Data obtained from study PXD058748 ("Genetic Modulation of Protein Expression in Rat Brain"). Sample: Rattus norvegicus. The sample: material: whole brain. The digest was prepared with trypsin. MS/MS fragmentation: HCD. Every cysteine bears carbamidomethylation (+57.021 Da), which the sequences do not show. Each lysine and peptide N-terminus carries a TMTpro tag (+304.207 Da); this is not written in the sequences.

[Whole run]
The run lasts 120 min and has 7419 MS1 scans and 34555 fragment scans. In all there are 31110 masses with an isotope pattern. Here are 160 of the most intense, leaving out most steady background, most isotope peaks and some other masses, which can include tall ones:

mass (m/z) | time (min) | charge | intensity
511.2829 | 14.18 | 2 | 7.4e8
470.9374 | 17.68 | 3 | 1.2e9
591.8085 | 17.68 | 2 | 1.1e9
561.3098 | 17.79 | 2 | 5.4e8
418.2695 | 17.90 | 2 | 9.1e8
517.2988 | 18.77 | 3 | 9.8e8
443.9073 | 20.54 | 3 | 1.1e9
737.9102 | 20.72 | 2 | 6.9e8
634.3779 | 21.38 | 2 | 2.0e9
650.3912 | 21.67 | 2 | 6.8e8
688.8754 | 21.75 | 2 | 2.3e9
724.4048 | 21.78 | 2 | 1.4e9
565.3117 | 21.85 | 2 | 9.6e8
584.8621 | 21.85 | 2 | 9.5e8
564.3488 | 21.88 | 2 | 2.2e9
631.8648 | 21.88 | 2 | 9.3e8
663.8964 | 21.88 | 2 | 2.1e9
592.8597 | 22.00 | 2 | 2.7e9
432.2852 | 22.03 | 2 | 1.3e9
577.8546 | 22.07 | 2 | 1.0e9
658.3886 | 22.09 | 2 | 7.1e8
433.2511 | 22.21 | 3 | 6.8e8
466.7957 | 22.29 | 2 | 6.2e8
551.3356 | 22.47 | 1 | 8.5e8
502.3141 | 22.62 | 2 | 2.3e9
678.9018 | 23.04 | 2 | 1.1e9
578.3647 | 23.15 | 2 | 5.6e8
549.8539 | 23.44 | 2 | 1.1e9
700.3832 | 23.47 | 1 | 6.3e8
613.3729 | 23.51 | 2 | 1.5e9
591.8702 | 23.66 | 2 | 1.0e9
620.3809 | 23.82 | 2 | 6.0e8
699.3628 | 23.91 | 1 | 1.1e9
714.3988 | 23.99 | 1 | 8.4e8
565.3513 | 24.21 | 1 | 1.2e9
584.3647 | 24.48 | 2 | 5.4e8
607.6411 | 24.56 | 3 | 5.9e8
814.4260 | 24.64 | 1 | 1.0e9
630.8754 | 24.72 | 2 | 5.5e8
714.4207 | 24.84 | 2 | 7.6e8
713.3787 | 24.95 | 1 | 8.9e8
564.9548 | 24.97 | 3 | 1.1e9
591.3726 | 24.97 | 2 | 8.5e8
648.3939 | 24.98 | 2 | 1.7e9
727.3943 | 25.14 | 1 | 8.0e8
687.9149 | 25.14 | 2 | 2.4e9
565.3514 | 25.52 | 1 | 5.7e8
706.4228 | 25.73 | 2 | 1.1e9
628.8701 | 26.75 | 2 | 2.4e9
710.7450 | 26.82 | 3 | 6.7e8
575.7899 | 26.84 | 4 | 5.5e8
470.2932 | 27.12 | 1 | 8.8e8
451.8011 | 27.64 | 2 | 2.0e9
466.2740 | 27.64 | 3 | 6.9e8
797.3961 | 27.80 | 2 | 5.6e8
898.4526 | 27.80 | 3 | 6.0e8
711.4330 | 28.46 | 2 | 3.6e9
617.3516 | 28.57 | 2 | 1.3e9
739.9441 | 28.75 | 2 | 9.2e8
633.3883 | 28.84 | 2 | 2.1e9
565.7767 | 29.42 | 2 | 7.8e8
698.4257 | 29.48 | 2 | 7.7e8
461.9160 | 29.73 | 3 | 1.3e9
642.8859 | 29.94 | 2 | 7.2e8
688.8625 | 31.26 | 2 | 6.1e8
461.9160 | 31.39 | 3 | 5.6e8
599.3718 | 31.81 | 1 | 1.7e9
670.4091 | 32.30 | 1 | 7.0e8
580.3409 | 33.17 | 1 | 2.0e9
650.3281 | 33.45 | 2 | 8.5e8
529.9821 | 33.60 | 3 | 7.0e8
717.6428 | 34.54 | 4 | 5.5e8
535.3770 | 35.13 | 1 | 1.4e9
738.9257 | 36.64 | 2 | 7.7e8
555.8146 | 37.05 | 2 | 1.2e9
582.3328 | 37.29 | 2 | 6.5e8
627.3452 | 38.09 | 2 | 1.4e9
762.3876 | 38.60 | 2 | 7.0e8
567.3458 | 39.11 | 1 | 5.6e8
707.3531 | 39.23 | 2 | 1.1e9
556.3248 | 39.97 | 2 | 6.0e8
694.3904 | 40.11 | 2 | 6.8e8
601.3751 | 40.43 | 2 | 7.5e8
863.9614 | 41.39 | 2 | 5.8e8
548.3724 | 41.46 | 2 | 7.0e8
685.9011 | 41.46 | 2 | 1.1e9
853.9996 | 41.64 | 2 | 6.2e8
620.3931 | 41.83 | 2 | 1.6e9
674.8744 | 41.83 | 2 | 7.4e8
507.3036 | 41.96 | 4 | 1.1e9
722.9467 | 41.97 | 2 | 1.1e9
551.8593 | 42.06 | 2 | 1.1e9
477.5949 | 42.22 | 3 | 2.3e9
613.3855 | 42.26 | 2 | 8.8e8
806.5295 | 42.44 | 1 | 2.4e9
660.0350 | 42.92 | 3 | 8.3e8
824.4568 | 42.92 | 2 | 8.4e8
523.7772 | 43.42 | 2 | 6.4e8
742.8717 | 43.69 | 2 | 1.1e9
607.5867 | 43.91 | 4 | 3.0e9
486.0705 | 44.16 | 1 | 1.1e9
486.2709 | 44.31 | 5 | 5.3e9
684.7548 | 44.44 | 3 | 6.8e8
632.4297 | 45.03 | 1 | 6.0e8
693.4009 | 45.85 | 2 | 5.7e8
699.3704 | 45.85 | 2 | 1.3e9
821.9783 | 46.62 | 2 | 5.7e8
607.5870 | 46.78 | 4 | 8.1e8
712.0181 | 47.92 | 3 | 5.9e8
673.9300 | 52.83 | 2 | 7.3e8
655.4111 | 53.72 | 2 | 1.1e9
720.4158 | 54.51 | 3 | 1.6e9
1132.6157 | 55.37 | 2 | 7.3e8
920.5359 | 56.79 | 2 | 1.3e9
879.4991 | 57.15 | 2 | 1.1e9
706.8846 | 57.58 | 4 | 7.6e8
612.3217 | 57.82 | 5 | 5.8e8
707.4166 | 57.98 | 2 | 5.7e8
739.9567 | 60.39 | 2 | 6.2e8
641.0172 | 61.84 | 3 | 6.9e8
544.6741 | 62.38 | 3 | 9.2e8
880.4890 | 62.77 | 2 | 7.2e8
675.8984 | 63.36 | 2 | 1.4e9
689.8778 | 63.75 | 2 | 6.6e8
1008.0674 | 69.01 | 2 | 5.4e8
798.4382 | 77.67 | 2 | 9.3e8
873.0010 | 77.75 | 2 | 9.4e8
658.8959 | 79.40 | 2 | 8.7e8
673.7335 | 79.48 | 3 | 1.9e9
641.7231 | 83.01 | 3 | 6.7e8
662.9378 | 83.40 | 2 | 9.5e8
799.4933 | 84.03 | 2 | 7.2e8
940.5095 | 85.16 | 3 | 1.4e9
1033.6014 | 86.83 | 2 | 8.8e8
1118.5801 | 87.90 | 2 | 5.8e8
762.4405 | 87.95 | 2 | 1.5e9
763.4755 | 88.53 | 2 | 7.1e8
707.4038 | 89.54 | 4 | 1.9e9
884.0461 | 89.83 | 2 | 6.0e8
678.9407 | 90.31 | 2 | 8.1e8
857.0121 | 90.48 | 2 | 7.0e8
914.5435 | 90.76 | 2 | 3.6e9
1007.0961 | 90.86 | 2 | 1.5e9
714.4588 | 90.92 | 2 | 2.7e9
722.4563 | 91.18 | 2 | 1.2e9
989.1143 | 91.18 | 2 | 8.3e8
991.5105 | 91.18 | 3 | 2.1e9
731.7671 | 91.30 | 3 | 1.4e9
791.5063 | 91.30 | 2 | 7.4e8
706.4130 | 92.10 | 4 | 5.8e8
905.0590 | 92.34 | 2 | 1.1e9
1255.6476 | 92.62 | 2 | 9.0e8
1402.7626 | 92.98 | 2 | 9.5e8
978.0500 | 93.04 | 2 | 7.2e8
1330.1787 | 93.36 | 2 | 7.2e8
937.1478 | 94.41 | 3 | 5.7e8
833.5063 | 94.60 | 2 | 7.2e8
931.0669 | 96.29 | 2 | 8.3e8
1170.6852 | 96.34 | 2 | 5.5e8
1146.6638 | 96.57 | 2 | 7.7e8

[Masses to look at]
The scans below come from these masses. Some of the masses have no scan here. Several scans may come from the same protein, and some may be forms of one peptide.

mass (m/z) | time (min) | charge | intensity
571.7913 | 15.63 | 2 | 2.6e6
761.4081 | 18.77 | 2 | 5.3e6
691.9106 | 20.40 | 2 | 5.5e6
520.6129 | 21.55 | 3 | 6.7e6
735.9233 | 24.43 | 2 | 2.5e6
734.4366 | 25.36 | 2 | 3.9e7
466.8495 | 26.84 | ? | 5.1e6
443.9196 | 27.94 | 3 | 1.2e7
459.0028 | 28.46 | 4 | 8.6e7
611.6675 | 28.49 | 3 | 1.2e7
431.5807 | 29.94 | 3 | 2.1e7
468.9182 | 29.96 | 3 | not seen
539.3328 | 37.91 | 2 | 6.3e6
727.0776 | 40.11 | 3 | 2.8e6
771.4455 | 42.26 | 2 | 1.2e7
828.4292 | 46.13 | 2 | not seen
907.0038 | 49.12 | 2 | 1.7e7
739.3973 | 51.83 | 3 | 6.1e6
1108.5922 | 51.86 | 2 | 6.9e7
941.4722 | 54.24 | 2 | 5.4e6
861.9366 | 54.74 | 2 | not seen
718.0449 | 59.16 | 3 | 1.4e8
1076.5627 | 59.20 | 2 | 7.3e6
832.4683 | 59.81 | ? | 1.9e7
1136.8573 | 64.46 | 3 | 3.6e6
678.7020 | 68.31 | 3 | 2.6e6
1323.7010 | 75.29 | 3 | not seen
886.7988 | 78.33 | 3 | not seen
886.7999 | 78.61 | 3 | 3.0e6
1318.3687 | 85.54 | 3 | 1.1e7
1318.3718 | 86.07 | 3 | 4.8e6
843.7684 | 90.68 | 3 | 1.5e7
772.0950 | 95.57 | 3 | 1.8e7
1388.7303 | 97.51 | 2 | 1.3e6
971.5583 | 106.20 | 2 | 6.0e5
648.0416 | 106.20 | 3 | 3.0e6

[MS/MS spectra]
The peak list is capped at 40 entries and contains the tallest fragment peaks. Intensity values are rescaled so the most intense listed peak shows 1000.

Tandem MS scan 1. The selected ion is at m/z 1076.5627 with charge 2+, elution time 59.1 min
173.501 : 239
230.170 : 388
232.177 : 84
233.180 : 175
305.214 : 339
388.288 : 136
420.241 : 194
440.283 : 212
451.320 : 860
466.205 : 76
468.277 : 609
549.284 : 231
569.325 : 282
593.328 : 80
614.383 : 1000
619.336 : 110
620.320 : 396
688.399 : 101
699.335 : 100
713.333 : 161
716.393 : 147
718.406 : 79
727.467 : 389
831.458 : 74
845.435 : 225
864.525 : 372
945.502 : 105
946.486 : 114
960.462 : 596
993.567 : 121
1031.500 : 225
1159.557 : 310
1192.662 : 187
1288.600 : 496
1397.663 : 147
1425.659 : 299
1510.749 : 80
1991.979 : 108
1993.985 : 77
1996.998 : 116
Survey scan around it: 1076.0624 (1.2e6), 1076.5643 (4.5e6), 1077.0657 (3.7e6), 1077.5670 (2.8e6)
Ions assigned: y1 451.32 | y2 614.38 | y3 727.47 | y4 864.53 | y5 993.57 | y7 1192.66 | b1 468.28 | b2 569.33 | b3 716.39 | b4 845.44 | b5 960.46 | b6 1031.50 | b7 1159.56 | b8 1288.60 | b9 1425.66 | b9 2+ 713.33 | a1 440.28 | a3 688.40 | a9 1397.66 | internal AQEH 466.21 | cleaved tag 305.21
Proposed peptide: YTFEDAQEHIYK
Certainty: 99%

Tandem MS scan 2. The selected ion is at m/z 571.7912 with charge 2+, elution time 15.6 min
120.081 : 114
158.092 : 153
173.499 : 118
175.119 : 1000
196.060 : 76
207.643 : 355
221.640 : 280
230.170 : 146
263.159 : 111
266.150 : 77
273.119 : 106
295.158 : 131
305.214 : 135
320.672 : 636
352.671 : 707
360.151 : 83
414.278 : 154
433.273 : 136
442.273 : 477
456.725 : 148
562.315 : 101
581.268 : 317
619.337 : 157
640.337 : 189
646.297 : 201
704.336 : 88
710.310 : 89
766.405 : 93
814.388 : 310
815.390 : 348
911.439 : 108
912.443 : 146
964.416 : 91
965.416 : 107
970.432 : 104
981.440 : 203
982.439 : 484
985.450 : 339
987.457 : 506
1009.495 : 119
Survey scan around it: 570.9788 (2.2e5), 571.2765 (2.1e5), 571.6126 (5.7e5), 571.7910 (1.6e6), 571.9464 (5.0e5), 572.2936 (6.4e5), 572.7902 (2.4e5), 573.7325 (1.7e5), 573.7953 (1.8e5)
Ions assigned: y1 175.12 | y5 581.27 | y6 710.31 | b1 433.27 | b2 562.32 | b3 619.34 | b4 766.41 | y1-NH3 158.09 | y2-NH3 273.12 | y3-NH3 360.15 | imm F 120.08 | cleaved tag 305.21
Proposed peptide: QEGFSDR
Certainty: 99%
Likely also present: HM[+15.9949]DPPPAPMQDR [z=3] - y5 646.30 | b3 704.34 | y7 814.39 | y8 911.44

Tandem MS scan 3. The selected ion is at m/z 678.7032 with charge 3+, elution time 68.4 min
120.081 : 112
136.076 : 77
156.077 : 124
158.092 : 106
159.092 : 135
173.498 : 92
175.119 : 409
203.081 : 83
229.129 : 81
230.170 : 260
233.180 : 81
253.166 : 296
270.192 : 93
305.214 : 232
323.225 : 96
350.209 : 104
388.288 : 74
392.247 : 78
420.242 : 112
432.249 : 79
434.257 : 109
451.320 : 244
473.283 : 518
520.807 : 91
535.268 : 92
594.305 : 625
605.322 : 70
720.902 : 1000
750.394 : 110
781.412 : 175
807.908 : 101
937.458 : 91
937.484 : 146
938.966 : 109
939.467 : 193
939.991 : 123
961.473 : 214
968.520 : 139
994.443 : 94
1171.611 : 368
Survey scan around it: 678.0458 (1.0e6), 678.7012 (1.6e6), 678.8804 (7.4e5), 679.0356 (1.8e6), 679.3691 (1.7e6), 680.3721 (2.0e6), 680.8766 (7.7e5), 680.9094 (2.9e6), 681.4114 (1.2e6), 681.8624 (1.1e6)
Ions assigned: y1 175.12 | y4 473.28 | y8 961.47 | y10 1171.61 | y12 2+ 720.90 | b1 392.25 | b3 594.31 | b5 2+ 432.25 | b11 2+ 781.41 | y1-NH3 158.09 | y2-NH3 229.13 | internal IR 270.19 | imm F 120.08 | cleaved tag 305.21
Proposed peptide: SSDIRPLPFEDLNAR
Certainty: 90%

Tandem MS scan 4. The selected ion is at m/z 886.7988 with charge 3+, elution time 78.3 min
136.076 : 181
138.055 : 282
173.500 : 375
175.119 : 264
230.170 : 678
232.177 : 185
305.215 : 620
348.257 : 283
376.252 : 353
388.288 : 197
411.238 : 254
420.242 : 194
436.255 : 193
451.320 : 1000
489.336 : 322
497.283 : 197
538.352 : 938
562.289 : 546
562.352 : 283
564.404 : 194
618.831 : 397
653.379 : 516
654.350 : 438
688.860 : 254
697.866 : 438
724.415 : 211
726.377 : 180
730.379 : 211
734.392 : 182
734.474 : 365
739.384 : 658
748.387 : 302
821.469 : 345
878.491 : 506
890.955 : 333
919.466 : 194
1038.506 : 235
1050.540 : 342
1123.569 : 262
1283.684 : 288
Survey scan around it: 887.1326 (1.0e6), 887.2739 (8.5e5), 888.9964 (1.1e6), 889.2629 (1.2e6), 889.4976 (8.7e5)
Ions assigned: y1 451.32 | y2 538.35 | y3 653.38 | y4 724.42 | y5 821.47 | y5 2+ 411.24 | y6 878.49 | y8 1050.54 | b1 420.24 | b7 1123.57 | b7 2+ 562.29 | b8 2+ 618.83 | b9 2+ 654.35 | b10 2+ 697.87 | b11 2+ 748.39 | b14 2+ 890.96 | b15 2+ 919.47 | b10-H2O 2+ 688.86 | b11-H2O 2+ 739.38 | cleaved tag 305.22
Proposed peptide: DRPSFSEIASTLGDGPADSK
Certainty: 99%

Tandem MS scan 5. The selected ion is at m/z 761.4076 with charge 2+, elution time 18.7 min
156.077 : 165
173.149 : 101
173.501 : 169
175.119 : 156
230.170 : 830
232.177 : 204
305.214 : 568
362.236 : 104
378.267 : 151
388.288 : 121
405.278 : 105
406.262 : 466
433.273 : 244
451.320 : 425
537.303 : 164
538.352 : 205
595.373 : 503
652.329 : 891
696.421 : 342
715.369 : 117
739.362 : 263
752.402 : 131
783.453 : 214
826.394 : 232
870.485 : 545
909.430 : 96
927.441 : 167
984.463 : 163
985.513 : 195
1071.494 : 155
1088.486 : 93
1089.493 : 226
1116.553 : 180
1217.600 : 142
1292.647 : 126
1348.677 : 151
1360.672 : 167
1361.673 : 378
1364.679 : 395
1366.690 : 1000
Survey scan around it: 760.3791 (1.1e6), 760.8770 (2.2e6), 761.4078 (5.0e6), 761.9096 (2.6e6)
Ions assigned: y1 451.32 | y2 538.35 | y3 595.37 | y4 696.42 | y5 783.45 | y6 870.49 | y7 985.51 | y8 1116.55 | b1 406.26 | b2 537.30 | b3 652.33 | b4 739.36 | b5 826.39 | b6 927.44 | b7 984.46 | b8 1071.49 | b6-H2O 909.43 | a1 378.27 | precursor-H2O 2+ 752.40 | cleaved tag 305.21
Proposed peptide: TMDSSTGSK
Certainty: 99%

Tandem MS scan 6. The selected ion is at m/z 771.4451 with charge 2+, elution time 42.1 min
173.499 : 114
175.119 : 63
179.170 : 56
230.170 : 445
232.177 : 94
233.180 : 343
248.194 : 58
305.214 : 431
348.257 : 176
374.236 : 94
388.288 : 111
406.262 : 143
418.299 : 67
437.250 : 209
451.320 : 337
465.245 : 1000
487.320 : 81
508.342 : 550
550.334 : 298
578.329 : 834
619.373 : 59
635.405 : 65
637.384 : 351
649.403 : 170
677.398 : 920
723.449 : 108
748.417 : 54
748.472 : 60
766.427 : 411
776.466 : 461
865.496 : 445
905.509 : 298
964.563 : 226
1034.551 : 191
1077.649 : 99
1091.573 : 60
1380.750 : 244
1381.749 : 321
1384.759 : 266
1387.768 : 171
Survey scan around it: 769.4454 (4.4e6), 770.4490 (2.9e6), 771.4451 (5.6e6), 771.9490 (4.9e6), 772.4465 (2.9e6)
Ions assigned: y1 451.32 | y2 508.34 | y3 637.38 | y4 766.43 | y5 865.50 | y6 964.56 | y7 1077.65 | b1 465.25 | b2 578.33 | b3 677.40 | b4 776.47 | b5 905.51 | b6 1034.55 | b7 1091.57 | y3-H2O 619.37 | y4-H2O 748.42 | a1 437.25 | a2 550.33 | a3 649.40 | a4 748.47 | cleaved tag 305.21
Proposed peptide: CIVVEEGK
Certainty: 99%

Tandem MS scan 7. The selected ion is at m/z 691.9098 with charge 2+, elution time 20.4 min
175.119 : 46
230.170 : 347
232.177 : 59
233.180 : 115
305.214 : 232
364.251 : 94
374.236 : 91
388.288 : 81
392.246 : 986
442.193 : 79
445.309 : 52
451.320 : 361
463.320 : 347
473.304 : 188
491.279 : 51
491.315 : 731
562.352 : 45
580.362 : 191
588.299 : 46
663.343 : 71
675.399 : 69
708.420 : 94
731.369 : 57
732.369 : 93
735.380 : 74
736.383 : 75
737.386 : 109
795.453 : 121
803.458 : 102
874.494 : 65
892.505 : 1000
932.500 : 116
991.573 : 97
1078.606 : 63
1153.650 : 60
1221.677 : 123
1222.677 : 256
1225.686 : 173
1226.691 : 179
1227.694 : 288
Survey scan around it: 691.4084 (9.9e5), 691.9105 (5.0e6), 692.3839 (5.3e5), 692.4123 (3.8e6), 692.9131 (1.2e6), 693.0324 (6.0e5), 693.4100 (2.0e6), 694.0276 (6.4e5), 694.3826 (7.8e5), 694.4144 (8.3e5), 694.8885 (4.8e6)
Ions assigned: y1 451.32 | y2 580.36 | y3 708.42 | y4 795.45 | y5 892.51 | y6 991.57 | b1 392.25 | b2 491.32 | b4 675.40 | b5 803.46 | b6 932.50 | y2-H2O 562.35 | y5-H2O 874.49 | b2-H2O 473.30 | a1 364.25 | a2 463.32 | internal PSQE 442.19 | cleaved tag 305.21
Proposed peptide: SVPSQEK
Certainty: 99%

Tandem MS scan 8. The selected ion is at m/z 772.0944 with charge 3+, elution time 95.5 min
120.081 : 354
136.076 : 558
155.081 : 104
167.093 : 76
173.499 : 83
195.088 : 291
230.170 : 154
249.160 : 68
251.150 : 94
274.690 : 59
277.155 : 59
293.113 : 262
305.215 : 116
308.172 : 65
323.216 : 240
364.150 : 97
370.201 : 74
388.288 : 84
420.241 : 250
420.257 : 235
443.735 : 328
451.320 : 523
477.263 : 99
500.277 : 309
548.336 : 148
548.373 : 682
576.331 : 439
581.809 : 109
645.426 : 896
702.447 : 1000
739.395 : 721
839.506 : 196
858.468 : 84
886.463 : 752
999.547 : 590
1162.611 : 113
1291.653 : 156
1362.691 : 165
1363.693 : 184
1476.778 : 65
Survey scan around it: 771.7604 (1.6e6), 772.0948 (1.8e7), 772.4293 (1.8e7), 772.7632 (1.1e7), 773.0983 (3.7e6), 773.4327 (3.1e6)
Ions assigned: y1 451.32 | y2 548.37 | y2 2+ 274.69 | y3 645.43 | y3 2+ 323.22 | y4 702.45 | y5 839.51 | y5 2+ 420.26 | b1 420.24 | b2 477.26 | b3 576.33 | b4 739.40 | b5 886.46 | b6 999.55 | b7 1162.61 | b8 1291.65 | b9 1362.69 | a3 548.34 | a5 858.47 | internal GP 155.08 | internal HG-CO 167.09 | internal HG 195.09 | internal LY-CO 249.16 | internal LH 251.15 | internal LY 277.16 | internal YE 293.11 | internal LHG 308.17 | internal YEA 364.15 | imm F 120.08 | imm Y 136.08 | cleaved tag 305.22 | b9 iso1 1363.69
Proposed peptide: DGVYFLYEALHGPPK
Certainty: 99%

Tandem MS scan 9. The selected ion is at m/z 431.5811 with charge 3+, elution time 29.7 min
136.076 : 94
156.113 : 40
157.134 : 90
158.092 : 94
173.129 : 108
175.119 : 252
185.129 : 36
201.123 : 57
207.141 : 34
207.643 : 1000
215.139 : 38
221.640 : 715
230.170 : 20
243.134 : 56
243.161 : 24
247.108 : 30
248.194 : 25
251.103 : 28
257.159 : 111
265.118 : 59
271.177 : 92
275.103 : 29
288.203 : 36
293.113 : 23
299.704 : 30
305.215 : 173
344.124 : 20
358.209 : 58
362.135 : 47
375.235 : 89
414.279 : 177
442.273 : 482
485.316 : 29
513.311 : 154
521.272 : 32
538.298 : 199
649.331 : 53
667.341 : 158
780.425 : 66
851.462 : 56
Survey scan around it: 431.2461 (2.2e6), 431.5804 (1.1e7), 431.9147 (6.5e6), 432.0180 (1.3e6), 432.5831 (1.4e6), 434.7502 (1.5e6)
Ions assigned: y1 175.12 | y2 288.20 | y3 375.24 | y4 538.30 | y5 667.34 | y6 780.43 | y7 851.46 | b1 442.27 | b1 2+ 221.64 | b2 513.31 | b2 2+ 257.16 | y1-NH3 158.09 | y2-NH3 271.18 | y3-NH3 358.21 | y4-NH3 521.27 | y5-H2O 649.33 | a1 414.28 | a2 485.32 | internal AL-CO 157.13 | internal SL-CO 173.13 | internal AL 185.13 | internal SL 201.12 | internal LE-CO 215.14 | internal LE 243.13 | internal YS 251.10 | internal EY-CO 265.12 | internal EY-H2O 275.10 | internal EY 293.11 | imm Y 136.08 | cleaved tag 305.22
Proposed peptide: HALEYSLR
Certainty: 99%

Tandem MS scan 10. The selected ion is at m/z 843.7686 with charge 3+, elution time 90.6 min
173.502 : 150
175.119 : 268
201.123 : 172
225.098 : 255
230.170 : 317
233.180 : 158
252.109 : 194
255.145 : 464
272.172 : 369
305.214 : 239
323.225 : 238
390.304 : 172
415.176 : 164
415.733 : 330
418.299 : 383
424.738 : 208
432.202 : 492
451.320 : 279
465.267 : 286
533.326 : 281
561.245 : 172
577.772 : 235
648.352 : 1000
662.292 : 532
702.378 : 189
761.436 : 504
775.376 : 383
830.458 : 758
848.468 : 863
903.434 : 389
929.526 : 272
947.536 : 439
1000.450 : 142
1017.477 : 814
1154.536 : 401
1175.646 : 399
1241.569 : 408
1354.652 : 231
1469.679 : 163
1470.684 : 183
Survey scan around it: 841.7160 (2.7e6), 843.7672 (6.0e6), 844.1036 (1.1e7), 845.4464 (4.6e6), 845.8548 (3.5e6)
Ions assigned: y1 175.12 | y2 272.17 | y3 432.20 | y4 561.25 | y5 662.29 | y6 775.38 | y7 903.43 | y8 1017.48 | y9 1154.54 | y9 2+ 577.77 | y10 1241.57 | y11 1354.65 | y12 1469.68 | b1 418.30 | b2 533.33 | b3 648.35 | b4 761.44 | b5 848.47 | b6 947.54 | b8 1175.65 | y2-NH3 255.15 | y3-NH3 415.18 | y8-NH3 1000.45 | b5-H2O 830.46 | b6-H2O 929.53 | a1 390.30 | internal LS 201.12 | internal SH 225.10 | internal HN 252.11 | cleaved tag 305.21 | y12 iso1 1470.68
Proposed peptide: LDDLSVLDLSHNQLTECPR
Certainty: 99%

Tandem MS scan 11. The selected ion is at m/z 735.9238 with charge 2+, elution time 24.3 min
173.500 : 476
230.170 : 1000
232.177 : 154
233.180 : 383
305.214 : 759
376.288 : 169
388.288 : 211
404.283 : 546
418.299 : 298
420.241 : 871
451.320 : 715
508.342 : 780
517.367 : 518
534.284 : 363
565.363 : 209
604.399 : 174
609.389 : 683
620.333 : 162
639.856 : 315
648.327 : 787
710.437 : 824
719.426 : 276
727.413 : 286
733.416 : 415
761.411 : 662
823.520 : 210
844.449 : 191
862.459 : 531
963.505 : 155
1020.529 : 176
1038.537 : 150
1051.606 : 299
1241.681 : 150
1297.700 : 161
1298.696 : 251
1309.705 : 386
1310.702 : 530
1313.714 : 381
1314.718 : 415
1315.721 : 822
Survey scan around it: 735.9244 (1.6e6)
Ions assigned: y1 451.32 | y2 508.34 | y3 609.39 | y4 710.44 | y5 823.52 | y7 1051.61 | b1 420.24 | b2 534.28 | b3 648.33 | b4 761.41 | b5 862.46 | b6 963.51 | b7 1020.53 | b5-H2O 844.45 | a3 620.33 | a4 733.42 | precursor-NH3 2+ 727.41 | cleaved tag 305.21
Proposed peptide: DNNLTTGK
Certainty: 80%
Competing matches: DNNITTGK, 20%
These differ only by I and L, which have the same mass.

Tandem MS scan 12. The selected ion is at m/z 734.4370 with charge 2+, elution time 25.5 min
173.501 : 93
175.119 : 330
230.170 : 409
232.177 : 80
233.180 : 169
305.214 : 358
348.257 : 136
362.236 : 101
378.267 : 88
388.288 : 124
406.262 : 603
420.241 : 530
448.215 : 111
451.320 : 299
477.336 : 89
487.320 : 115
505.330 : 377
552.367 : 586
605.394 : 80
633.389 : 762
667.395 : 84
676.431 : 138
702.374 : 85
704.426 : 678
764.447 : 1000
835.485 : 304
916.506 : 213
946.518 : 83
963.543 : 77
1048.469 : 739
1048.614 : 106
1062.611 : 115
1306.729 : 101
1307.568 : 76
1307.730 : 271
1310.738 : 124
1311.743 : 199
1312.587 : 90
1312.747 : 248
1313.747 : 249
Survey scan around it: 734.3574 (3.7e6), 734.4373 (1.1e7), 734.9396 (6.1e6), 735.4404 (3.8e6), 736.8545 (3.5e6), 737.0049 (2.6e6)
Ions assigned: y1 451.32 | y2 552.37 | y3 667.40 | y4 764.45 | y5 835.49 | y6 963.54 | y7 1062.61 | b1 406.26 | b2 505.33 | b3 633.39 | b4 704.43 | b6 916.51 | y6-NH3 946.52 | b2-H2O 487.32 | a1 378.27 | a2 477.34 | a3 605.39 | a4 676.43 | cleaved tag 305.21
Proposed peptide: TVQAPDTK
Certainty: 99%

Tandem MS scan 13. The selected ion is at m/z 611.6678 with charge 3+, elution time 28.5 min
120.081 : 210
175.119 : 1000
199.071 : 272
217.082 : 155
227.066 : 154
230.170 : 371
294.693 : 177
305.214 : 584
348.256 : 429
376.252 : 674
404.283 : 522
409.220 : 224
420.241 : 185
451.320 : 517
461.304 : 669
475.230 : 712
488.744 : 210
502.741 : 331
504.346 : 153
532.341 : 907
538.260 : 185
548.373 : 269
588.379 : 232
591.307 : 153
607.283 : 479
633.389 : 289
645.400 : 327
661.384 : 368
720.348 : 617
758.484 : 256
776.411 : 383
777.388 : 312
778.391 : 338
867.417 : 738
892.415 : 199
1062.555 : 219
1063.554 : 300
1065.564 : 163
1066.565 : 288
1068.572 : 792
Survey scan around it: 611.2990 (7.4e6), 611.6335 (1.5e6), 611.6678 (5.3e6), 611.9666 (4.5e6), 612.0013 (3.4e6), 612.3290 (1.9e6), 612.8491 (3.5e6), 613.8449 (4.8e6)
Ions assigned: y1 451.32 | y2 588.38 | y2 2+ 294.69 | y3 645.40 | y4 758.48 | b1 420.24 | b3 591.31 | b4 720.35 | b5 867.42 | b6 2+ 502.74 | b7 2+ 538.26 | imm F 120.08 | cleaved tag 305.21
Proposed peptide: DNGEFHALGHK
Certainty: 99%

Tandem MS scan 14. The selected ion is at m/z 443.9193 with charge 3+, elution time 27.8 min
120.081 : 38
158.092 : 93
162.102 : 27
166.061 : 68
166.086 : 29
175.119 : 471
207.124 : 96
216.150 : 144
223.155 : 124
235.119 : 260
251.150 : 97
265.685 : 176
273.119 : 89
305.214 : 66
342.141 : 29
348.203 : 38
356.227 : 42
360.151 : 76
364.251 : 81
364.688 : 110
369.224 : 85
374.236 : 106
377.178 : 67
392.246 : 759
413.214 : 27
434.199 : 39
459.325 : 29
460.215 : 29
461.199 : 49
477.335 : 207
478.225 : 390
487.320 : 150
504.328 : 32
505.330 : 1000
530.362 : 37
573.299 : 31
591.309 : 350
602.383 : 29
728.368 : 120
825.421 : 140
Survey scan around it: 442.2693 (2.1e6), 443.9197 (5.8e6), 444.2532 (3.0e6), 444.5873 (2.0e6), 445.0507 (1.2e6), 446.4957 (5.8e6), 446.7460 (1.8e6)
Ions assigned: y1 175.12 | y3 377.18 | y4 478.23 | y5 591.31 | y6 728.37 | y6 2+ 364.69 | y7 825.42 | y7 2+ 413.21 | b1 392.25 | b2 505.33 | b3 602.38 | y1-NH3 158.09 | y2-NH3 273.12 | y3-NH3 360.15 | y4-H2O 460.22 | y4-NH3 461.20 | y5-H2O 573.30 | b2-H2O 487.32 | a1 364.25 | a2 477.34 | internal PH-CO 207.12 | internal HI-CO 223.16 | internal PH 235.12 | internal HI 251.15 | internal IPH 348.20 | cleaved tag 305.21
Proposed peptide: SIPHITSDR
Certainty: 99%

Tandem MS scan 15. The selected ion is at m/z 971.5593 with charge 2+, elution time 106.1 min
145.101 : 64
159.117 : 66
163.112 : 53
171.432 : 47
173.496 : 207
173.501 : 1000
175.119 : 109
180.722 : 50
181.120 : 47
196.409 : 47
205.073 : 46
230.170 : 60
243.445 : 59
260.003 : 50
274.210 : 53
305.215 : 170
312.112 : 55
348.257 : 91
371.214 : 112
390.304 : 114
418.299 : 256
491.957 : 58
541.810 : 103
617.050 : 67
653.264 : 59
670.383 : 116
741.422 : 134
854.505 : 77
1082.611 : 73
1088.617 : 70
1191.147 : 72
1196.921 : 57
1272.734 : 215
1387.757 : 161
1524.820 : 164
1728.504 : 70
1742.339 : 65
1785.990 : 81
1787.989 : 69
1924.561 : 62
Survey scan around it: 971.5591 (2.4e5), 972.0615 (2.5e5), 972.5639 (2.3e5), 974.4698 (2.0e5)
Ions assigned: y1 175.12 | y9 1088.62 | y11 1272.73 | y12 1387.76 | y13 1524.82 | b1 418.30 | b3 670.38 | b4 741.42 | b5 854.51 | b7 1082.61 | b7 2+ 541.81 | a1 390.30 | cleaved tag 305.22
Proposed peptide: LHDAIVEVVTCLLR
Certainty: 99%

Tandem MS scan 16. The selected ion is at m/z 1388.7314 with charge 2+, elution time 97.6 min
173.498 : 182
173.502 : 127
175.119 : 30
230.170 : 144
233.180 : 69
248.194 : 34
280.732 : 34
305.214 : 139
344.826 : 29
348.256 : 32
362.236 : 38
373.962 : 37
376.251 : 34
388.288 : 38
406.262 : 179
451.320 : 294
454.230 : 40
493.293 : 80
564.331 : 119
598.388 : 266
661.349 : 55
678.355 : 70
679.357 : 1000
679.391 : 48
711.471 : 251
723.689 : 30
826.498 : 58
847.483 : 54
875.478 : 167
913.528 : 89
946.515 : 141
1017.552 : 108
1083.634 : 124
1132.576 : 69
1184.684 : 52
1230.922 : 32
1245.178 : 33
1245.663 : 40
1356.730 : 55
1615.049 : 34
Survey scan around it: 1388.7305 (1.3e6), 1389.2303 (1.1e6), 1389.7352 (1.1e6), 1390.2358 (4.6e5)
Ions assigned: y1 451.32 | y2 598.39 | y3 711.47 | y4 826.50 | y5 913.53 | y7 1083.63 | y8 1184.68 | b1 406.26 | b2 493.29 | b3 564.33 | b4 679.36 | b6 875.48 | b7 946.52 | b8 1017.55 | b9 1132.58 | b10 1245.66 | b4-H2O 661.35 | a6 847.48 | precursor-CH4SO 2+ 1356.73 | internal PVAAD 454.23 | cleaved tag 305.21
Proposed peptide: TSADPVAADLEM[+15.9949]ATGLSDIFK
Certainty: 99%

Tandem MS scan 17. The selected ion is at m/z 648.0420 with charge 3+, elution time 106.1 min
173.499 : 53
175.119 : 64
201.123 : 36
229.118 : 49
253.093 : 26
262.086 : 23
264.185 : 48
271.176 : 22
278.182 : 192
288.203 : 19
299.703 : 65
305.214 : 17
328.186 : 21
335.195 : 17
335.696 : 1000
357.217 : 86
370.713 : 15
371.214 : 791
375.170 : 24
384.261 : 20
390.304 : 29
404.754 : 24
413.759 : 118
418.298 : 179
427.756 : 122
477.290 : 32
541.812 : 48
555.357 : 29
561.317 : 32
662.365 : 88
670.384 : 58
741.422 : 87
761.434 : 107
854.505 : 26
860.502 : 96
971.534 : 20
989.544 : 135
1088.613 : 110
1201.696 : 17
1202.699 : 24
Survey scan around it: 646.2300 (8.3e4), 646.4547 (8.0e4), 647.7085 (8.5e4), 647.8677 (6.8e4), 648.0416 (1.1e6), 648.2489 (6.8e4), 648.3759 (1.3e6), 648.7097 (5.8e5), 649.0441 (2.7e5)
Same neutral mass as scan 15, in a different charge state and at about the same time. The peaks in common include scan 15's b1, b3, b4, b5, b7 2+, y1 and y9.
Ions assigned: y1 175.12 | y2 288.20 | y4 561.32 | y5 662.37 | y6 761.43 | y7 860.50 | y8 989.54 | y9 1088.61 | y10 1201.70 | b1 418.30 | b2 555.36 | b2 2+ 278.18 | b3 670.38 | b3 2+ 335.70 | b4 741.42 | b4 2+ 371.21 | b5 854.51 | b5 2+ 427.76 | b6 2+ 477.29 | b7 2+ 541.81 | y2-NH3 271.18 | y3-NH3 384.26 | y8-H2O 971.53 | a1 390.30 | internal VT 201.12 | internal VE 229.12 | internal HD 253.09 | internal TC 262.09 | internal VEV 328.19 | internal TCL 375.17 | cleaved tag 305.21 | y10 iso1 1202.70
Proposed peptide: LHDAIVEVVTCLLR
Certainty: 99%

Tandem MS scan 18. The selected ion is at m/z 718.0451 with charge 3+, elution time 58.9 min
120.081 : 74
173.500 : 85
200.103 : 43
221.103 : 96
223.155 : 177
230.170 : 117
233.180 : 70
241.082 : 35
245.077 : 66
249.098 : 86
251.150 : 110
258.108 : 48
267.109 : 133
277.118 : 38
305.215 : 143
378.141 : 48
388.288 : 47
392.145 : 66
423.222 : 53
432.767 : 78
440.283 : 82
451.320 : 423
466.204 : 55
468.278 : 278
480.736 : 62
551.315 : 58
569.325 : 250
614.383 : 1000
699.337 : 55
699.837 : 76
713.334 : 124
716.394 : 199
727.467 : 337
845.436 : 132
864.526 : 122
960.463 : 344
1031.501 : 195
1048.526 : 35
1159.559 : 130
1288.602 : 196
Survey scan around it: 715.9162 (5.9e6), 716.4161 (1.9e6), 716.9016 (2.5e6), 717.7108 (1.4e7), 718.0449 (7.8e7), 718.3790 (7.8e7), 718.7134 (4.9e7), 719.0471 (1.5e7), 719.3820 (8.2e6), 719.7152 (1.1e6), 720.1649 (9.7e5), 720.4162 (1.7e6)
Same neutral mass as scan 1, in a different charge state and at about the same time. Recurring here: scan 1's b6, b7, b8, b9 2+, y1, y2, y3 and y4.
Ions assigned: y1 451.32 | y2 614.38 | y3 727.47 | y4 864.53 | y4 2+ 432.77 | b1 468.28 | b2 569.33 | b3 716.39 | b4 845.44 | b5 960.46 | b6 1031.50 | b7 1159.56 | b8 1288.60 | b9 2+ 713.33 | b2-H2O 551.32 | a1 440.28 | internal AQ 200.10 | internal HI-CO 223.16 | internal ED 245.08 | internal EH-H2O 249.10 | internal HI 251.15 | internal QE 258.11 | internal EH 267.11 | internal FE 277.12 | internal FED 392.15 | internal AQEH 466.20 | imm F 120.08 | cleaved tag 305.22
Proposed peptide: YTFEDAQEHIYK
Certainty: 99%

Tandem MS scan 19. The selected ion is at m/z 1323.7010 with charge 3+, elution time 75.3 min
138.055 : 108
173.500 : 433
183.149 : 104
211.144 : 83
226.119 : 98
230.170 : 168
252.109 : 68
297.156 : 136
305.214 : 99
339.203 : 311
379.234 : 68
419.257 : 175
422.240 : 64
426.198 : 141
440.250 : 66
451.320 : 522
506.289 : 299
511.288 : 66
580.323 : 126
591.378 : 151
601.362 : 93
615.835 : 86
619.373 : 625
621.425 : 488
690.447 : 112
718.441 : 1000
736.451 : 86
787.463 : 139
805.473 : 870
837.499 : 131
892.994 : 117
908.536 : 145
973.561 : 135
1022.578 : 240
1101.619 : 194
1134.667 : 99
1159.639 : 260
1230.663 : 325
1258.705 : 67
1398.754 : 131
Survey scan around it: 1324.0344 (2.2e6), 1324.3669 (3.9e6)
Ions assigned: y1 451.32 | y3 621.43 | y4 736.45 | y5 837.50 | y6 908.54 | y7 1022.58 | y8 1159.64 | y8 2+ 580.32 | y9 1258.71 | y14 2+ 892.99 | b1 419.26 | b2 506.29 | b3 619.37 | b4 718.44 | b5 805.47 | b7 973.56 | b8 1101.62 | b9 1230.66 | b11 1398.75 | b3-H2O 601.36 | b5-H2O 787.46 | a3 591.38 | a4 690.45 | internal PL-CO 183.15 | internal PL 211.14 | internal PQ 226.12 | internal HN 252.11 | internal PAQ 297.16 | internal PLQ 339.20 | internal PAPL 379.23 | internal PAQE 426.20 | internal PLQT 440.25 | internal PLQTA 511.29 | cleaved tag 305.21
Proposed peptide: NSLVSPAQEPAPLQTAM[+15.9949]EPQTTVVHNATDGIK
Certainty: 99%

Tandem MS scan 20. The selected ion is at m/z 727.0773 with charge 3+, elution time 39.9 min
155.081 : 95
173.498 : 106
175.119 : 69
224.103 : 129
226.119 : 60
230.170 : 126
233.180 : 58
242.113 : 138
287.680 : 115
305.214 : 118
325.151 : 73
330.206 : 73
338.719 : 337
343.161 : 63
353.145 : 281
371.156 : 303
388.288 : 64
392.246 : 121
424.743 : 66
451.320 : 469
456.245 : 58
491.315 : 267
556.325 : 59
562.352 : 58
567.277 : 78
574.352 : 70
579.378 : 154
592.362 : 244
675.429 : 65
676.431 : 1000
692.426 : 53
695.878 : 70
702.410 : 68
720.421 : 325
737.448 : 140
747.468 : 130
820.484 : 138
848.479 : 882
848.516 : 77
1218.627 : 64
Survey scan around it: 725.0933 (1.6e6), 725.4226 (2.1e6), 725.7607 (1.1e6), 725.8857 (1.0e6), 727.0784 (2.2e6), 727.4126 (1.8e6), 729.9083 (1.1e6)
Ions assigned: y1 451.32 | y2 579.38 | y3 676.43 | y3 2+ 338.72 | y4 747.47 | y5 848.52 | b1 392.25 | b2 491.32 | b3 592.36 | b4 720.42 | b5 848.48 | b9 1218.63 | y2-NH3 562.35 | y3-NH3 2+ 330.21 | b3-H2O 574.35 | b4-H2O 702.41 | a4 692.43 | a5 820.48 | internal PG 155.08 | internal PGS-H2O 224.10 | internal QP 226.12 | internal PGS 242.11 | internal PGSE 371.16 | cleaved tag 305.21
Proposed peptide: SVTQQPGSEITAPQK
Certainty: 99%

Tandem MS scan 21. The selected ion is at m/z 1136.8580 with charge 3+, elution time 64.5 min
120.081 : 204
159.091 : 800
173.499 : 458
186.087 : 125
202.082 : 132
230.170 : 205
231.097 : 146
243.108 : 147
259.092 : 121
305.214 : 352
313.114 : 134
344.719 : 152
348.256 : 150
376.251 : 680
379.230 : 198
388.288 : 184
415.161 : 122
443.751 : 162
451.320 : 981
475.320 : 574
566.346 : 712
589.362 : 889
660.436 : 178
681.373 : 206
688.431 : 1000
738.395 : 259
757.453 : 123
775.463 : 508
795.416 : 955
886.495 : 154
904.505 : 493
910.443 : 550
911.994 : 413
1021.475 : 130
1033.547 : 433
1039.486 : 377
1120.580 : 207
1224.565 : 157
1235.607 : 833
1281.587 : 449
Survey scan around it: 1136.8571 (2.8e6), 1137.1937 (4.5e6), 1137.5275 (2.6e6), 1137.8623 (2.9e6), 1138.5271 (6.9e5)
Ions assigned: y1 451.32 | y2 566.35 | y3 681.37 | y4 738.40 | y5 795.42 | y6 910.44 | y7 1039.49 | y9 1224.57 | y10 1281.59 | b1 376.25 | b2 475.32 | b3 589.36 | b4 688.43 | b5 775.46 | b6 904.51 | b7 1033.55 | b8 1120.58 | b9 1235.61 | y7-H2O 1021.48 | b5-H2O 757.45 | b6-H2O 886.50 | a1 348.26 | a4 660.44 | internal QG 186.09 | internal NS 202.08 | internal TE 231.10 | internal QGG 243.11 | internal EE 259.09 | imm F 120.08 | imm W 159.09 | cleaved tag 305.21
Proposed peptide: AVNVSEESDWTENSFQGGQEDGGDDK
Certainty: 99%

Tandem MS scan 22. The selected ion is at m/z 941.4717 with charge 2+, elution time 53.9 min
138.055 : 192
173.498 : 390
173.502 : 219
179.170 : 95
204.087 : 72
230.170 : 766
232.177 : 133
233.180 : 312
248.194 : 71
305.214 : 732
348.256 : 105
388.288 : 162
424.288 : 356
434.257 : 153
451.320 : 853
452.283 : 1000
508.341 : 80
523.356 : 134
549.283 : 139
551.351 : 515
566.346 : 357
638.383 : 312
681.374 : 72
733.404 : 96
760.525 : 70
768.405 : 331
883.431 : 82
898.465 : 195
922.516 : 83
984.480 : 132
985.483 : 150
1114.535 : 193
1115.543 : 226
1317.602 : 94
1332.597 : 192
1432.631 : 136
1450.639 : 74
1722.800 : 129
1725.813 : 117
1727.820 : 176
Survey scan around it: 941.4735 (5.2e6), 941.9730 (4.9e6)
Ions assigned: y1 451.32 | y2 566.35 | y3 681.37 | y4 768.41 | y5 883.43 | y6 984.48 | b1 452.28 | b2 551.35 | b3 638.38 | b5 898.47 | b7 1114.54 | a1 424.29 | a2 523.36 | cleaved tag 305.21 | y6 iso1 985.48 | b7 iso1 1115.54
Proposed peptide: FVSMETDSDDK
Certainty: 99%

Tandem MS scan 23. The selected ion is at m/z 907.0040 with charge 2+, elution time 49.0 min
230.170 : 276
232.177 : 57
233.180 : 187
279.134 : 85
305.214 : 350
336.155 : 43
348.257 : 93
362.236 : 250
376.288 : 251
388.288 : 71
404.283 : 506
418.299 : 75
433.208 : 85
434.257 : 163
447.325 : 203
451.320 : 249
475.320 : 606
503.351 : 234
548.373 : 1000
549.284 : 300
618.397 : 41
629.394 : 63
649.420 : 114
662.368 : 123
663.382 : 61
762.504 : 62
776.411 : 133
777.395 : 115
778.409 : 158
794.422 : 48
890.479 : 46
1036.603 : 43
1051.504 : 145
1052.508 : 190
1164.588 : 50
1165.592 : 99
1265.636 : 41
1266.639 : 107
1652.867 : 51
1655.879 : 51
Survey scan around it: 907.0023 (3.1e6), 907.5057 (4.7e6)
Ions assigned: y1 451.32 | y2 548.37 | y3 649.42 | y4 762.50 | b1 404.28 | b2 503.35 | b3 663.38 | b4 778.41 | b7 1051.50 | b8 1164.59 | b9 1265.64 | a1 376.29 | cleaved tag 305.21 | b7 iso1 1052.51
Proposed peptide: VVCDGTDLTPK
Certainty: 99%

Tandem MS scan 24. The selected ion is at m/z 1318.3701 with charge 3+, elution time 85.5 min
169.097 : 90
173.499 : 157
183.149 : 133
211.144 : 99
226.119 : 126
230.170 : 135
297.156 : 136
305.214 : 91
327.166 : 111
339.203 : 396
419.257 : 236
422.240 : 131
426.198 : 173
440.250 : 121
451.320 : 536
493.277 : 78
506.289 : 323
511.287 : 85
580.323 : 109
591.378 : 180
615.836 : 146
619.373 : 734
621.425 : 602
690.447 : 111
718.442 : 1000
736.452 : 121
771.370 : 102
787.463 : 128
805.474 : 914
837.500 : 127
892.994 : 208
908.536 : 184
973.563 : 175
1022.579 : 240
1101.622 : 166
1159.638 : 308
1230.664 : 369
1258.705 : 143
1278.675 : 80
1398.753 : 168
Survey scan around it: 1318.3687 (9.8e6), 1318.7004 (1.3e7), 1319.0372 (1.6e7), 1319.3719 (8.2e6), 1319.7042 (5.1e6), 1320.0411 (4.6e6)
Compared with scan 19, the neutral mass is about 15.99 Da lighter. Shared peaks include scan 19's y4, y5, y6, y7, y8, y8 2+, y9 and y14 2+.
Ions assigned: y1 451.32 | y3 621.43 | y4 736.45 | y5 837.50 | y6 908.54 | y7 1022.58 | y8 1159.64 | y8 2+ 580.32 | y9 1258.71 | y14 2+ 892.99 | b1 419.26 | b2 506.29 | b3 619.37 | b4 718.44 | b5 805.47 | b7 973.56 | b8 1101.62 | b9 1230.66 | b11 1398.75 | b5-H2O 787.46 | a3 591.38 | a4 690.45 | internal PA 169.10 | internal PL-CO 183.15 | internal PL 211.14 | internal PQ 226.12 | internal PAQ 297.16 | internal PQT 327.17 | internal PLQ 339.20 | internal PAQE 426.20 | internal PLQT 440.25 | internal PLQTA 511.29 | cleaved tag 305.21
Proposed peptide: NSLVSPAQEPAPLQTAMEPQTTVVHNATDGIK
Certainty: 99%

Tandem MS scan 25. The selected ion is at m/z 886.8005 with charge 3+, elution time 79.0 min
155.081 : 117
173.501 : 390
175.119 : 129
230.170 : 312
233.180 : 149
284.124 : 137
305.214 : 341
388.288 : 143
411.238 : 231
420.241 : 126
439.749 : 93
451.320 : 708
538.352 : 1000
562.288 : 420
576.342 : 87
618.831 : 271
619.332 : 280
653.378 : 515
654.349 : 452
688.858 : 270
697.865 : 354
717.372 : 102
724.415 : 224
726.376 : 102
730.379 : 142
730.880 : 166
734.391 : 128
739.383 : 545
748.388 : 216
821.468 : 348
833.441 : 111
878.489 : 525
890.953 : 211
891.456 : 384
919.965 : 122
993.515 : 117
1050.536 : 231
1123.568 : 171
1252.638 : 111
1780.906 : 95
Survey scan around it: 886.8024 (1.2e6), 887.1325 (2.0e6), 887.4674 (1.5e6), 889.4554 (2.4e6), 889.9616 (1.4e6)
Same precursor as scan 4. The peaks in common include that scan's y1, y2, y3, y4, y5, y5 2+, y6 and y8.
Ions assigned: y1 451.32 | y2 538.35 | y3 653.38 | y4 724.42 | y5 821.47 | y5 2+ 411.24 | y6 878.49 | y6 2+ 439.75 | y7 993.52 | y8 1050.54 | b1 420.24 | b2 576.34 | b7 1123.57 | b7 2+ 562.29 | b8 2+ 618.83 | b9 2+ 654.35 | b10 2+ 697.87 | b11 2+ 748.39 | b13 2+ 833.44 | b14 1780.91 | b14 2+ 890.95 | b10-H2O 2+ 688.86 | b11-H2O 2+ 739.38 | internal GP 155.08 | internal PAD 284.12 | cleaved tag 305.21 | b8 2+ iso1 619.33 | b14 2+ iso1 891.46
Proposed peptide: DRPSFSEIASTLGDGPADSK
Certainty: 99%

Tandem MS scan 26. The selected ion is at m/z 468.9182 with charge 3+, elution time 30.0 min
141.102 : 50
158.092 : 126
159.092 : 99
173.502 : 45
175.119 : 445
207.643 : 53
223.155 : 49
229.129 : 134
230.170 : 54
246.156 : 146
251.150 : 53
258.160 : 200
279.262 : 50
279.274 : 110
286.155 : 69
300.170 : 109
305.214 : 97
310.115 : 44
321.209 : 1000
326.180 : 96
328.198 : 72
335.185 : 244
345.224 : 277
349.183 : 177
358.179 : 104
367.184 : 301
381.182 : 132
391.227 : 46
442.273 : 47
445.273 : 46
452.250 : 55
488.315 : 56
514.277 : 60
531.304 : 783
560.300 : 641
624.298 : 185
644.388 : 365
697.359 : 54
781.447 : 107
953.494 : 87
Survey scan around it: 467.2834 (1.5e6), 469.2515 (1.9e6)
Ions assigned: y1 175.12 | y2 246.16 | y3 345.22 | y4 531.30 | y5 644.39 | y6 781.45 | y6 2+ 391.23 | y8 953.49 | b1 452.25 | b3 624.30 | b4 2+ 381.18 | y1-NH3 158.09 | y2-NH3 229.13 | y3-NH3 328.20 | y4-NH3 514.28 | b2-CH4SO 445.27 | b3-CH4SO 560.30 | b4-CH4SO 697.36 | internal HL-CO 223.16 | internal HL 251.15 | internal WV-CO 258.16 | internal WV 286.16 | internal LW 300.17 | internal GDH 310.12 | imm W 159.09 | cleaved tag 305.21
Proposed peptide: M[+15.9949]GDHLWVAR
Certainty: 99%

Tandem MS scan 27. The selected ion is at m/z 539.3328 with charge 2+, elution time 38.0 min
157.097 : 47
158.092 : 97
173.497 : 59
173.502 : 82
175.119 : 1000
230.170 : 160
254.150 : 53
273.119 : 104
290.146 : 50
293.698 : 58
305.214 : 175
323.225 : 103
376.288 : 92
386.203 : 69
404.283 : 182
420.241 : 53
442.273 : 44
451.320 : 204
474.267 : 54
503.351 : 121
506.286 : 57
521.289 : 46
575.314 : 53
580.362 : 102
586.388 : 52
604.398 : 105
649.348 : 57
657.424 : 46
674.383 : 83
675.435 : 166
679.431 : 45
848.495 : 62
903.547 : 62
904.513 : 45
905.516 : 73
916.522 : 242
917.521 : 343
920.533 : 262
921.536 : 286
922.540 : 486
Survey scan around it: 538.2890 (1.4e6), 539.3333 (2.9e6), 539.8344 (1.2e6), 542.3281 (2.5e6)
Ions assigned: y1 175.12 | y2 290.15 | y4 474.27 | y5 575.31 | y6 674.38 | b1 404.28 | b2 503.35 | b3 604.40 | b4 675.44 | b6 903.55 | y1-NH3 158.09 | y2-NH3 273.12 | y3-NH3 386.20 | b3-H2O 586.39 | b4-H2O 657.42 | a1 376.29 | cleaved tag 305.21
Proposed peptide: VVTALDR
Certainty: 99%

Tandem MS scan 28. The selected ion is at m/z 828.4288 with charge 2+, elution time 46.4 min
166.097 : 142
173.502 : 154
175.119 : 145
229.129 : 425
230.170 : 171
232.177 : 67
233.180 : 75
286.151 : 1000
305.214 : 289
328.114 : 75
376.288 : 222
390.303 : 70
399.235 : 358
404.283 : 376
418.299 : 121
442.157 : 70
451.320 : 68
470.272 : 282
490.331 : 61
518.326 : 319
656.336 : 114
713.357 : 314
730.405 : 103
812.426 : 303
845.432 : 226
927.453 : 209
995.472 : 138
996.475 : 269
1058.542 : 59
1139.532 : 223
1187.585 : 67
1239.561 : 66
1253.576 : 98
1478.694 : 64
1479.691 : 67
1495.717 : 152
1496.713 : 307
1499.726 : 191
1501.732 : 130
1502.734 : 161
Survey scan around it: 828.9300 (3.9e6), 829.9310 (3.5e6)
Ions assigned: y1 175.12 | y9 995.47 | b1 418.30 | y2-NH3 229.13 | b4-H2O 730.41 | a1 390.30 | cleaved tag 305.21
Proposed peptide: LQDSGAFQCVAR
Certainty: 90%

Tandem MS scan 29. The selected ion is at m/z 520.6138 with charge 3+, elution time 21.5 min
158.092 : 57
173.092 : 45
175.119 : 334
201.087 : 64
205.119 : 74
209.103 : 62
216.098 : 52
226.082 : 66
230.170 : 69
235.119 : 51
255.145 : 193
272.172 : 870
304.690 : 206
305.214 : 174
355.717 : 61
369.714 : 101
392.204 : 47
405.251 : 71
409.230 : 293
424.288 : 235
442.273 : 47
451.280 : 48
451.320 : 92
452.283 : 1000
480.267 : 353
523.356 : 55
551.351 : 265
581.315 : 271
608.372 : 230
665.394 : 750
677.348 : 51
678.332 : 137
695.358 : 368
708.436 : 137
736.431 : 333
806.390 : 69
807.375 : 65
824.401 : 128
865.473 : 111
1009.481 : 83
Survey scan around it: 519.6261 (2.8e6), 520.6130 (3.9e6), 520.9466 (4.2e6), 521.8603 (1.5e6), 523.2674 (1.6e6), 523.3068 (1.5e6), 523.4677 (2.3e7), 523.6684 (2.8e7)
Ions assigned: y1 175.12 | y2 272.17 | y3 409.23 | y3 2+ 205.12 | y4 480.27 | y5 581.32 | y6 695.36 | y7 824.40 | y10 1009.48 | b1 452.28 | b2 551.35 | b3 608.37 | b4 665.39 | b5 736.43 | b6 865.47 | y1-NH3 158.09 | y2-NH3 255.15 | y3-NH3 392.20 | y6-H2O 677.35 | y6-NH3 678.33 | y7-H2O 806.39 | y7-NH3 807.38 | a1 424.29 | a2 523.36 | a5 708.44 | internal TA 173.09 | internal AE 201.09 | internal AH 209.10 | internal NT 216.10 | internal HP 235.12 | cleaved tag 305.21
Proposed peptide: FVGGAENTAHPR
Certainty: 99%

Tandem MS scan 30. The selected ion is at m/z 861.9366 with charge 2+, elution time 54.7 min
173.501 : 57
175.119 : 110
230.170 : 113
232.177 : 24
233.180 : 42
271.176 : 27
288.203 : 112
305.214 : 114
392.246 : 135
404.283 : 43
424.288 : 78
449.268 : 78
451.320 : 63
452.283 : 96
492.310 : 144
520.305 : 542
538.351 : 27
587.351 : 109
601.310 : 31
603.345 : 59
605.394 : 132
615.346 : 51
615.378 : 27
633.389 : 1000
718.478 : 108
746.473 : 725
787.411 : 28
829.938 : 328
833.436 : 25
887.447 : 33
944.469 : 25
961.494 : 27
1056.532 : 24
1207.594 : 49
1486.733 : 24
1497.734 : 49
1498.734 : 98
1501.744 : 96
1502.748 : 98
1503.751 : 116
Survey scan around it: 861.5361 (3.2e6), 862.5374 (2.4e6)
Ions assigned: y1 175.12 | y2 288.20 | y5 603.35 | y7 833.44 | y8 961.49 | b1 452.28 | b2 615.35 | y2-NH3 271.18 | y8-NH3 944.47 | y10-CH4SO 1207.59 | b6-CH4SO 1056.53 | a1 424.29 | a2 587.35 | precursor-CH4SO 2+ 829.94 | cleaved tag 305.21
Proposed peptide: FYM[+15.9949]QTEVSELR
Certainty: 90%

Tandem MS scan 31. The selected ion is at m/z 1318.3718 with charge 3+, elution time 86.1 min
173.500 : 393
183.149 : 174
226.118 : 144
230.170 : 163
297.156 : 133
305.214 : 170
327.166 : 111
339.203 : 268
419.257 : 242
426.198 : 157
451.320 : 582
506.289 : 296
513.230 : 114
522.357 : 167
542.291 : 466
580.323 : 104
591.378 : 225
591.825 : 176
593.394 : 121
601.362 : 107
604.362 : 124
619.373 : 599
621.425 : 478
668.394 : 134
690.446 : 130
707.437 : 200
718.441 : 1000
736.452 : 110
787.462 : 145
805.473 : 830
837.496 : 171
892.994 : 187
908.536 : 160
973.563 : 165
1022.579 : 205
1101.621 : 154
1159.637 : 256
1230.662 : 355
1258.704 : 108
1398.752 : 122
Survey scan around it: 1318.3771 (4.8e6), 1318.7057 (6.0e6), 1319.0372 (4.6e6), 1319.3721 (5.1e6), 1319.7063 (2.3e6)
Same precursor as scan 24. Shared peaks include that scan's y4, y5, y6, y7, y8, y8 2+, y9 and y14 2+.
Ions assigned: y1 451.32 | y3 621.43 | y4 736.45 | y5 837.50 | y6 908.54 | y7 1022.58 | y8 1159.64 | y8 2+ 580.32 | y9 1258.70 | y14 2+ 892.99 | b1 419.26 | b2 506.29 | b3 619.37 | b4 718.44 | b5 805.47 | b7 973.56 | b8 1101.62 | b9 1230.66 | b11 1398.75 | b3-H2O 601.36 | b5-H2O 787.46 | a3 591.38 | a4 690.45 | internal PQ 226.12 | internal PAQ 297.16 | internal PQT 327.17 | internal PLQ 339.20 | internal PAQE 426.20 | cleaved tag 305.21
Proposed peptide: NSLVSPAQEPAPLQTAMEPQTTVVHNATDGIK
Certainty: 99%

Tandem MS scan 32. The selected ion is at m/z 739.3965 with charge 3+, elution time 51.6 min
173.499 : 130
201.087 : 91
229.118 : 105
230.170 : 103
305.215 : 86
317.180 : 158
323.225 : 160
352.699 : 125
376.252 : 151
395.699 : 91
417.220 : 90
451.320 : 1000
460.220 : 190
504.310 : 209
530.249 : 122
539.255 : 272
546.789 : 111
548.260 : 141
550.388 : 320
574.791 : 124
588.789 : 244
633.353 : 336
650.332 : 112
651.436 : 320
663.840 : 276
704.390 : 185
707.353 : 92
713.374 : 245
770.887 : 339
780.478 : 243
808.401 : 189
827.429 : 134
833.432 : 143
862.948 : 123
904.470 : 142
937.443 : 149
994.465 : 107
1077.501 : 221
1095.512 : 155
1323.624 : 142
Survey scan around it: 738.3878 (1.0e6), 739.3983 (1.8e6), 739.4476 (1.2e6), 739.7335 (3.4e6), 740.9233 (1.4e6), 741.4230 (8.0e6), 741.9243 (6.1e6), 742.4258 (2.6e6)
Ions assigned: y1 451.32 | y2 550.39 | y3 651.44 | y4 780.48 | b3 650.33 | b4 707.35 | b5 808.40 | b6 937.44 | b7 994.47 | b8 1095.51 | b10 1323.62 | b8-H2O 1077.50 | cleaved tag 305.22
Proposed peptide: ETDGTEGTVEIETVK
Certainty: 99%

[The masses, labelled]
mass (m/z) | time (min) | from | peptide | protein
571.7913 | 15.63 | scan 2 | QEGFSDR | Aifm3
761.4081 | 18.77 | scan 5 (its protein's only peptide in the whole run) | TMDSSTGSK | Dnaja3 (rests on one peptide)
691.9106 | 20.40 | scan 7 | SVPSQEK | Slc4a7
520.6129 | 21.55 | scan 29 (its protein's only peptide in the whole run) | FVGGAENTAHPR | Igfbp5 (rests on one peptide)
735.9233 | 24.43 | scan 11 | DNNLTTGK (I or L uncertain) | Ctps1
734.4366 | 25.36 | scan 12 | TVQAPDTK | Arfgef3
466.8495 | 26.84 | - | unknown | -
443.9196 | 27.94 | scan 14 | SIPHITSDR | Crmp1
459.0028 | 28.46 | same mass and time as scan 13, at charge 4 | DNGEFHALGHK | Aifm3
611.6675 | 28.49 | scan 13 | DNGEFHALGHK | Aifm3
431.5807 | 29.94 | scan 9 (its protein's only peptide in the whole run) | HALEYSLR | Lsamp (rests on one peptide)
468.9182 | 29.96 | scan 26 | M[+15.9949]GDHLWVAR | Glul
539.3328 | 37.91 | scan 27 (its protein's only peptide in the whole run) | VVTALDR | Pxn (rests on one peptide)
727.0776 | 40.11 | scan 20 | SVTQQPGSEITAPQK | Vars1
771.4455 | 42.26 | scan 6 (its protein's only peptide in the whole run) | CIVVEEGK | Dstn (rests on one peptide)
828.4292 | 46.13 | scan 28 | LQDSGAFQCVAR | Ptk7
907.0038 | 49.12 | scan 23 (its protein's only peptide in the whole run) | VVCDGTDLTPK | Dgki (rests on one peptide)
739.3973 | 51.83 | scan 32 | ETDGTEGTVEIETVK | Ppm1e
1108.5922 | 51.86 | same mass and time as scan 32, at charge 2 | ETDGTEGTVEIETVK | Ppm1e
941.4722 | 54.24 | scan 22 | FVSMETDSDDK | Arfgef3
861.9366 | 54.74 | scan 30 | FYM[+15.9949]QTEVSELR | Aifm3
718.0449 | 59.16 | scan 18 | YTFEDAQEHIYK | Rgs7 (or a close relative)
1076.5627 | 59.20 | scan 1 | YTFEDAQEHIYK | Rgs7 (or a close relative)
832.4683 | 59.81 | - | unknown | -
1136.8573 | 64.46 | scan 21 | AVNVSEESDWTENSFQGGQEDGGDDK | Ppm1e
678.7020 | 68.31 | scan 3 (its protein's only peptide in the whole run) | SSDIRPLPFEDLNAR | Spred1 (rests on one peptide)
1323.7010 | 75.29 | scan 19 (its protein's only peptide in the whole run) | NSLVSPAQEPAPLQTAM[+15.9949]EPQTTVVHNATDGIK | Camk2g (rests on one peptide)
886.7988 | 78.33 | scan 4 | DRPSFSEIASTLGDGPADSK | Ptk7
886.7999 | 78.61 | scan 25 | DRPSFSEIASTLGDGPADSK | Ptk7
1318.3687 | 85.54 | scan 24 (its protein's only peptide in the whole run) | NSLVSPAQEPAPLQTAMEPQTTVVHNATDGIK | Camk2g (rests on one peptide)
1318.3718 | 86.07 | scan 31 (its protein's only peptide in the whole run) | NSLVSPAQEPAPLQTAMEPQTTVVHNATDGIK | Camk2g (rests on one peptide)
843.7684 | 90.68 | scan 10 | LDDLSVLDLSHNQLTECPR | Flii
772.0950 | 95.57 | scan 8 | DGVYFLYEALHGPPK | Adss2
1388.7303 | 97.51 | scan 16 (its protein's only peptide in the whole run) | TSADPVAADLEM[+15.9949]ATGLSDIFK | Ccdc127 (rests on one peptide)
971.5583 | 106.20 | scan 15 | LHDAIVEVVTCLLR | Dnm1l
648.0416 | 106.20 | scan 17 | LHDAIVEVVTCLLR | Dnm1l

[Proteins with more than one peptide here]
- Scans 2, 13 and 30: 3 peptides of Apoptosis-inducing factor 3 (Aifm3, D3ZF03). These scans cover residues 98-108, 214-220 and 390-400 of its 604 residues.
- Scans 4, 25 and 28: 2 peptides of Inactive tyrosine-protein kinase 7 (Ptk7, A0A8I6ALM9). These scans cover residues 102-113 and 1059-1078 of its 1079 residues.
- Scans 12 and 22: 2 peptides of ARFGEF family member 3 (Arfgef3, A0A8I5ZMK5). These scans cover residues 81-91 and 1743-1750 of its 2171 residues.
- Scans 21 and 32: 2 peptides of Protein phosphatase 1E (Ppm1e, Q80Z30). These scans cover residues 183-197 and 491-516 of its 750 residues.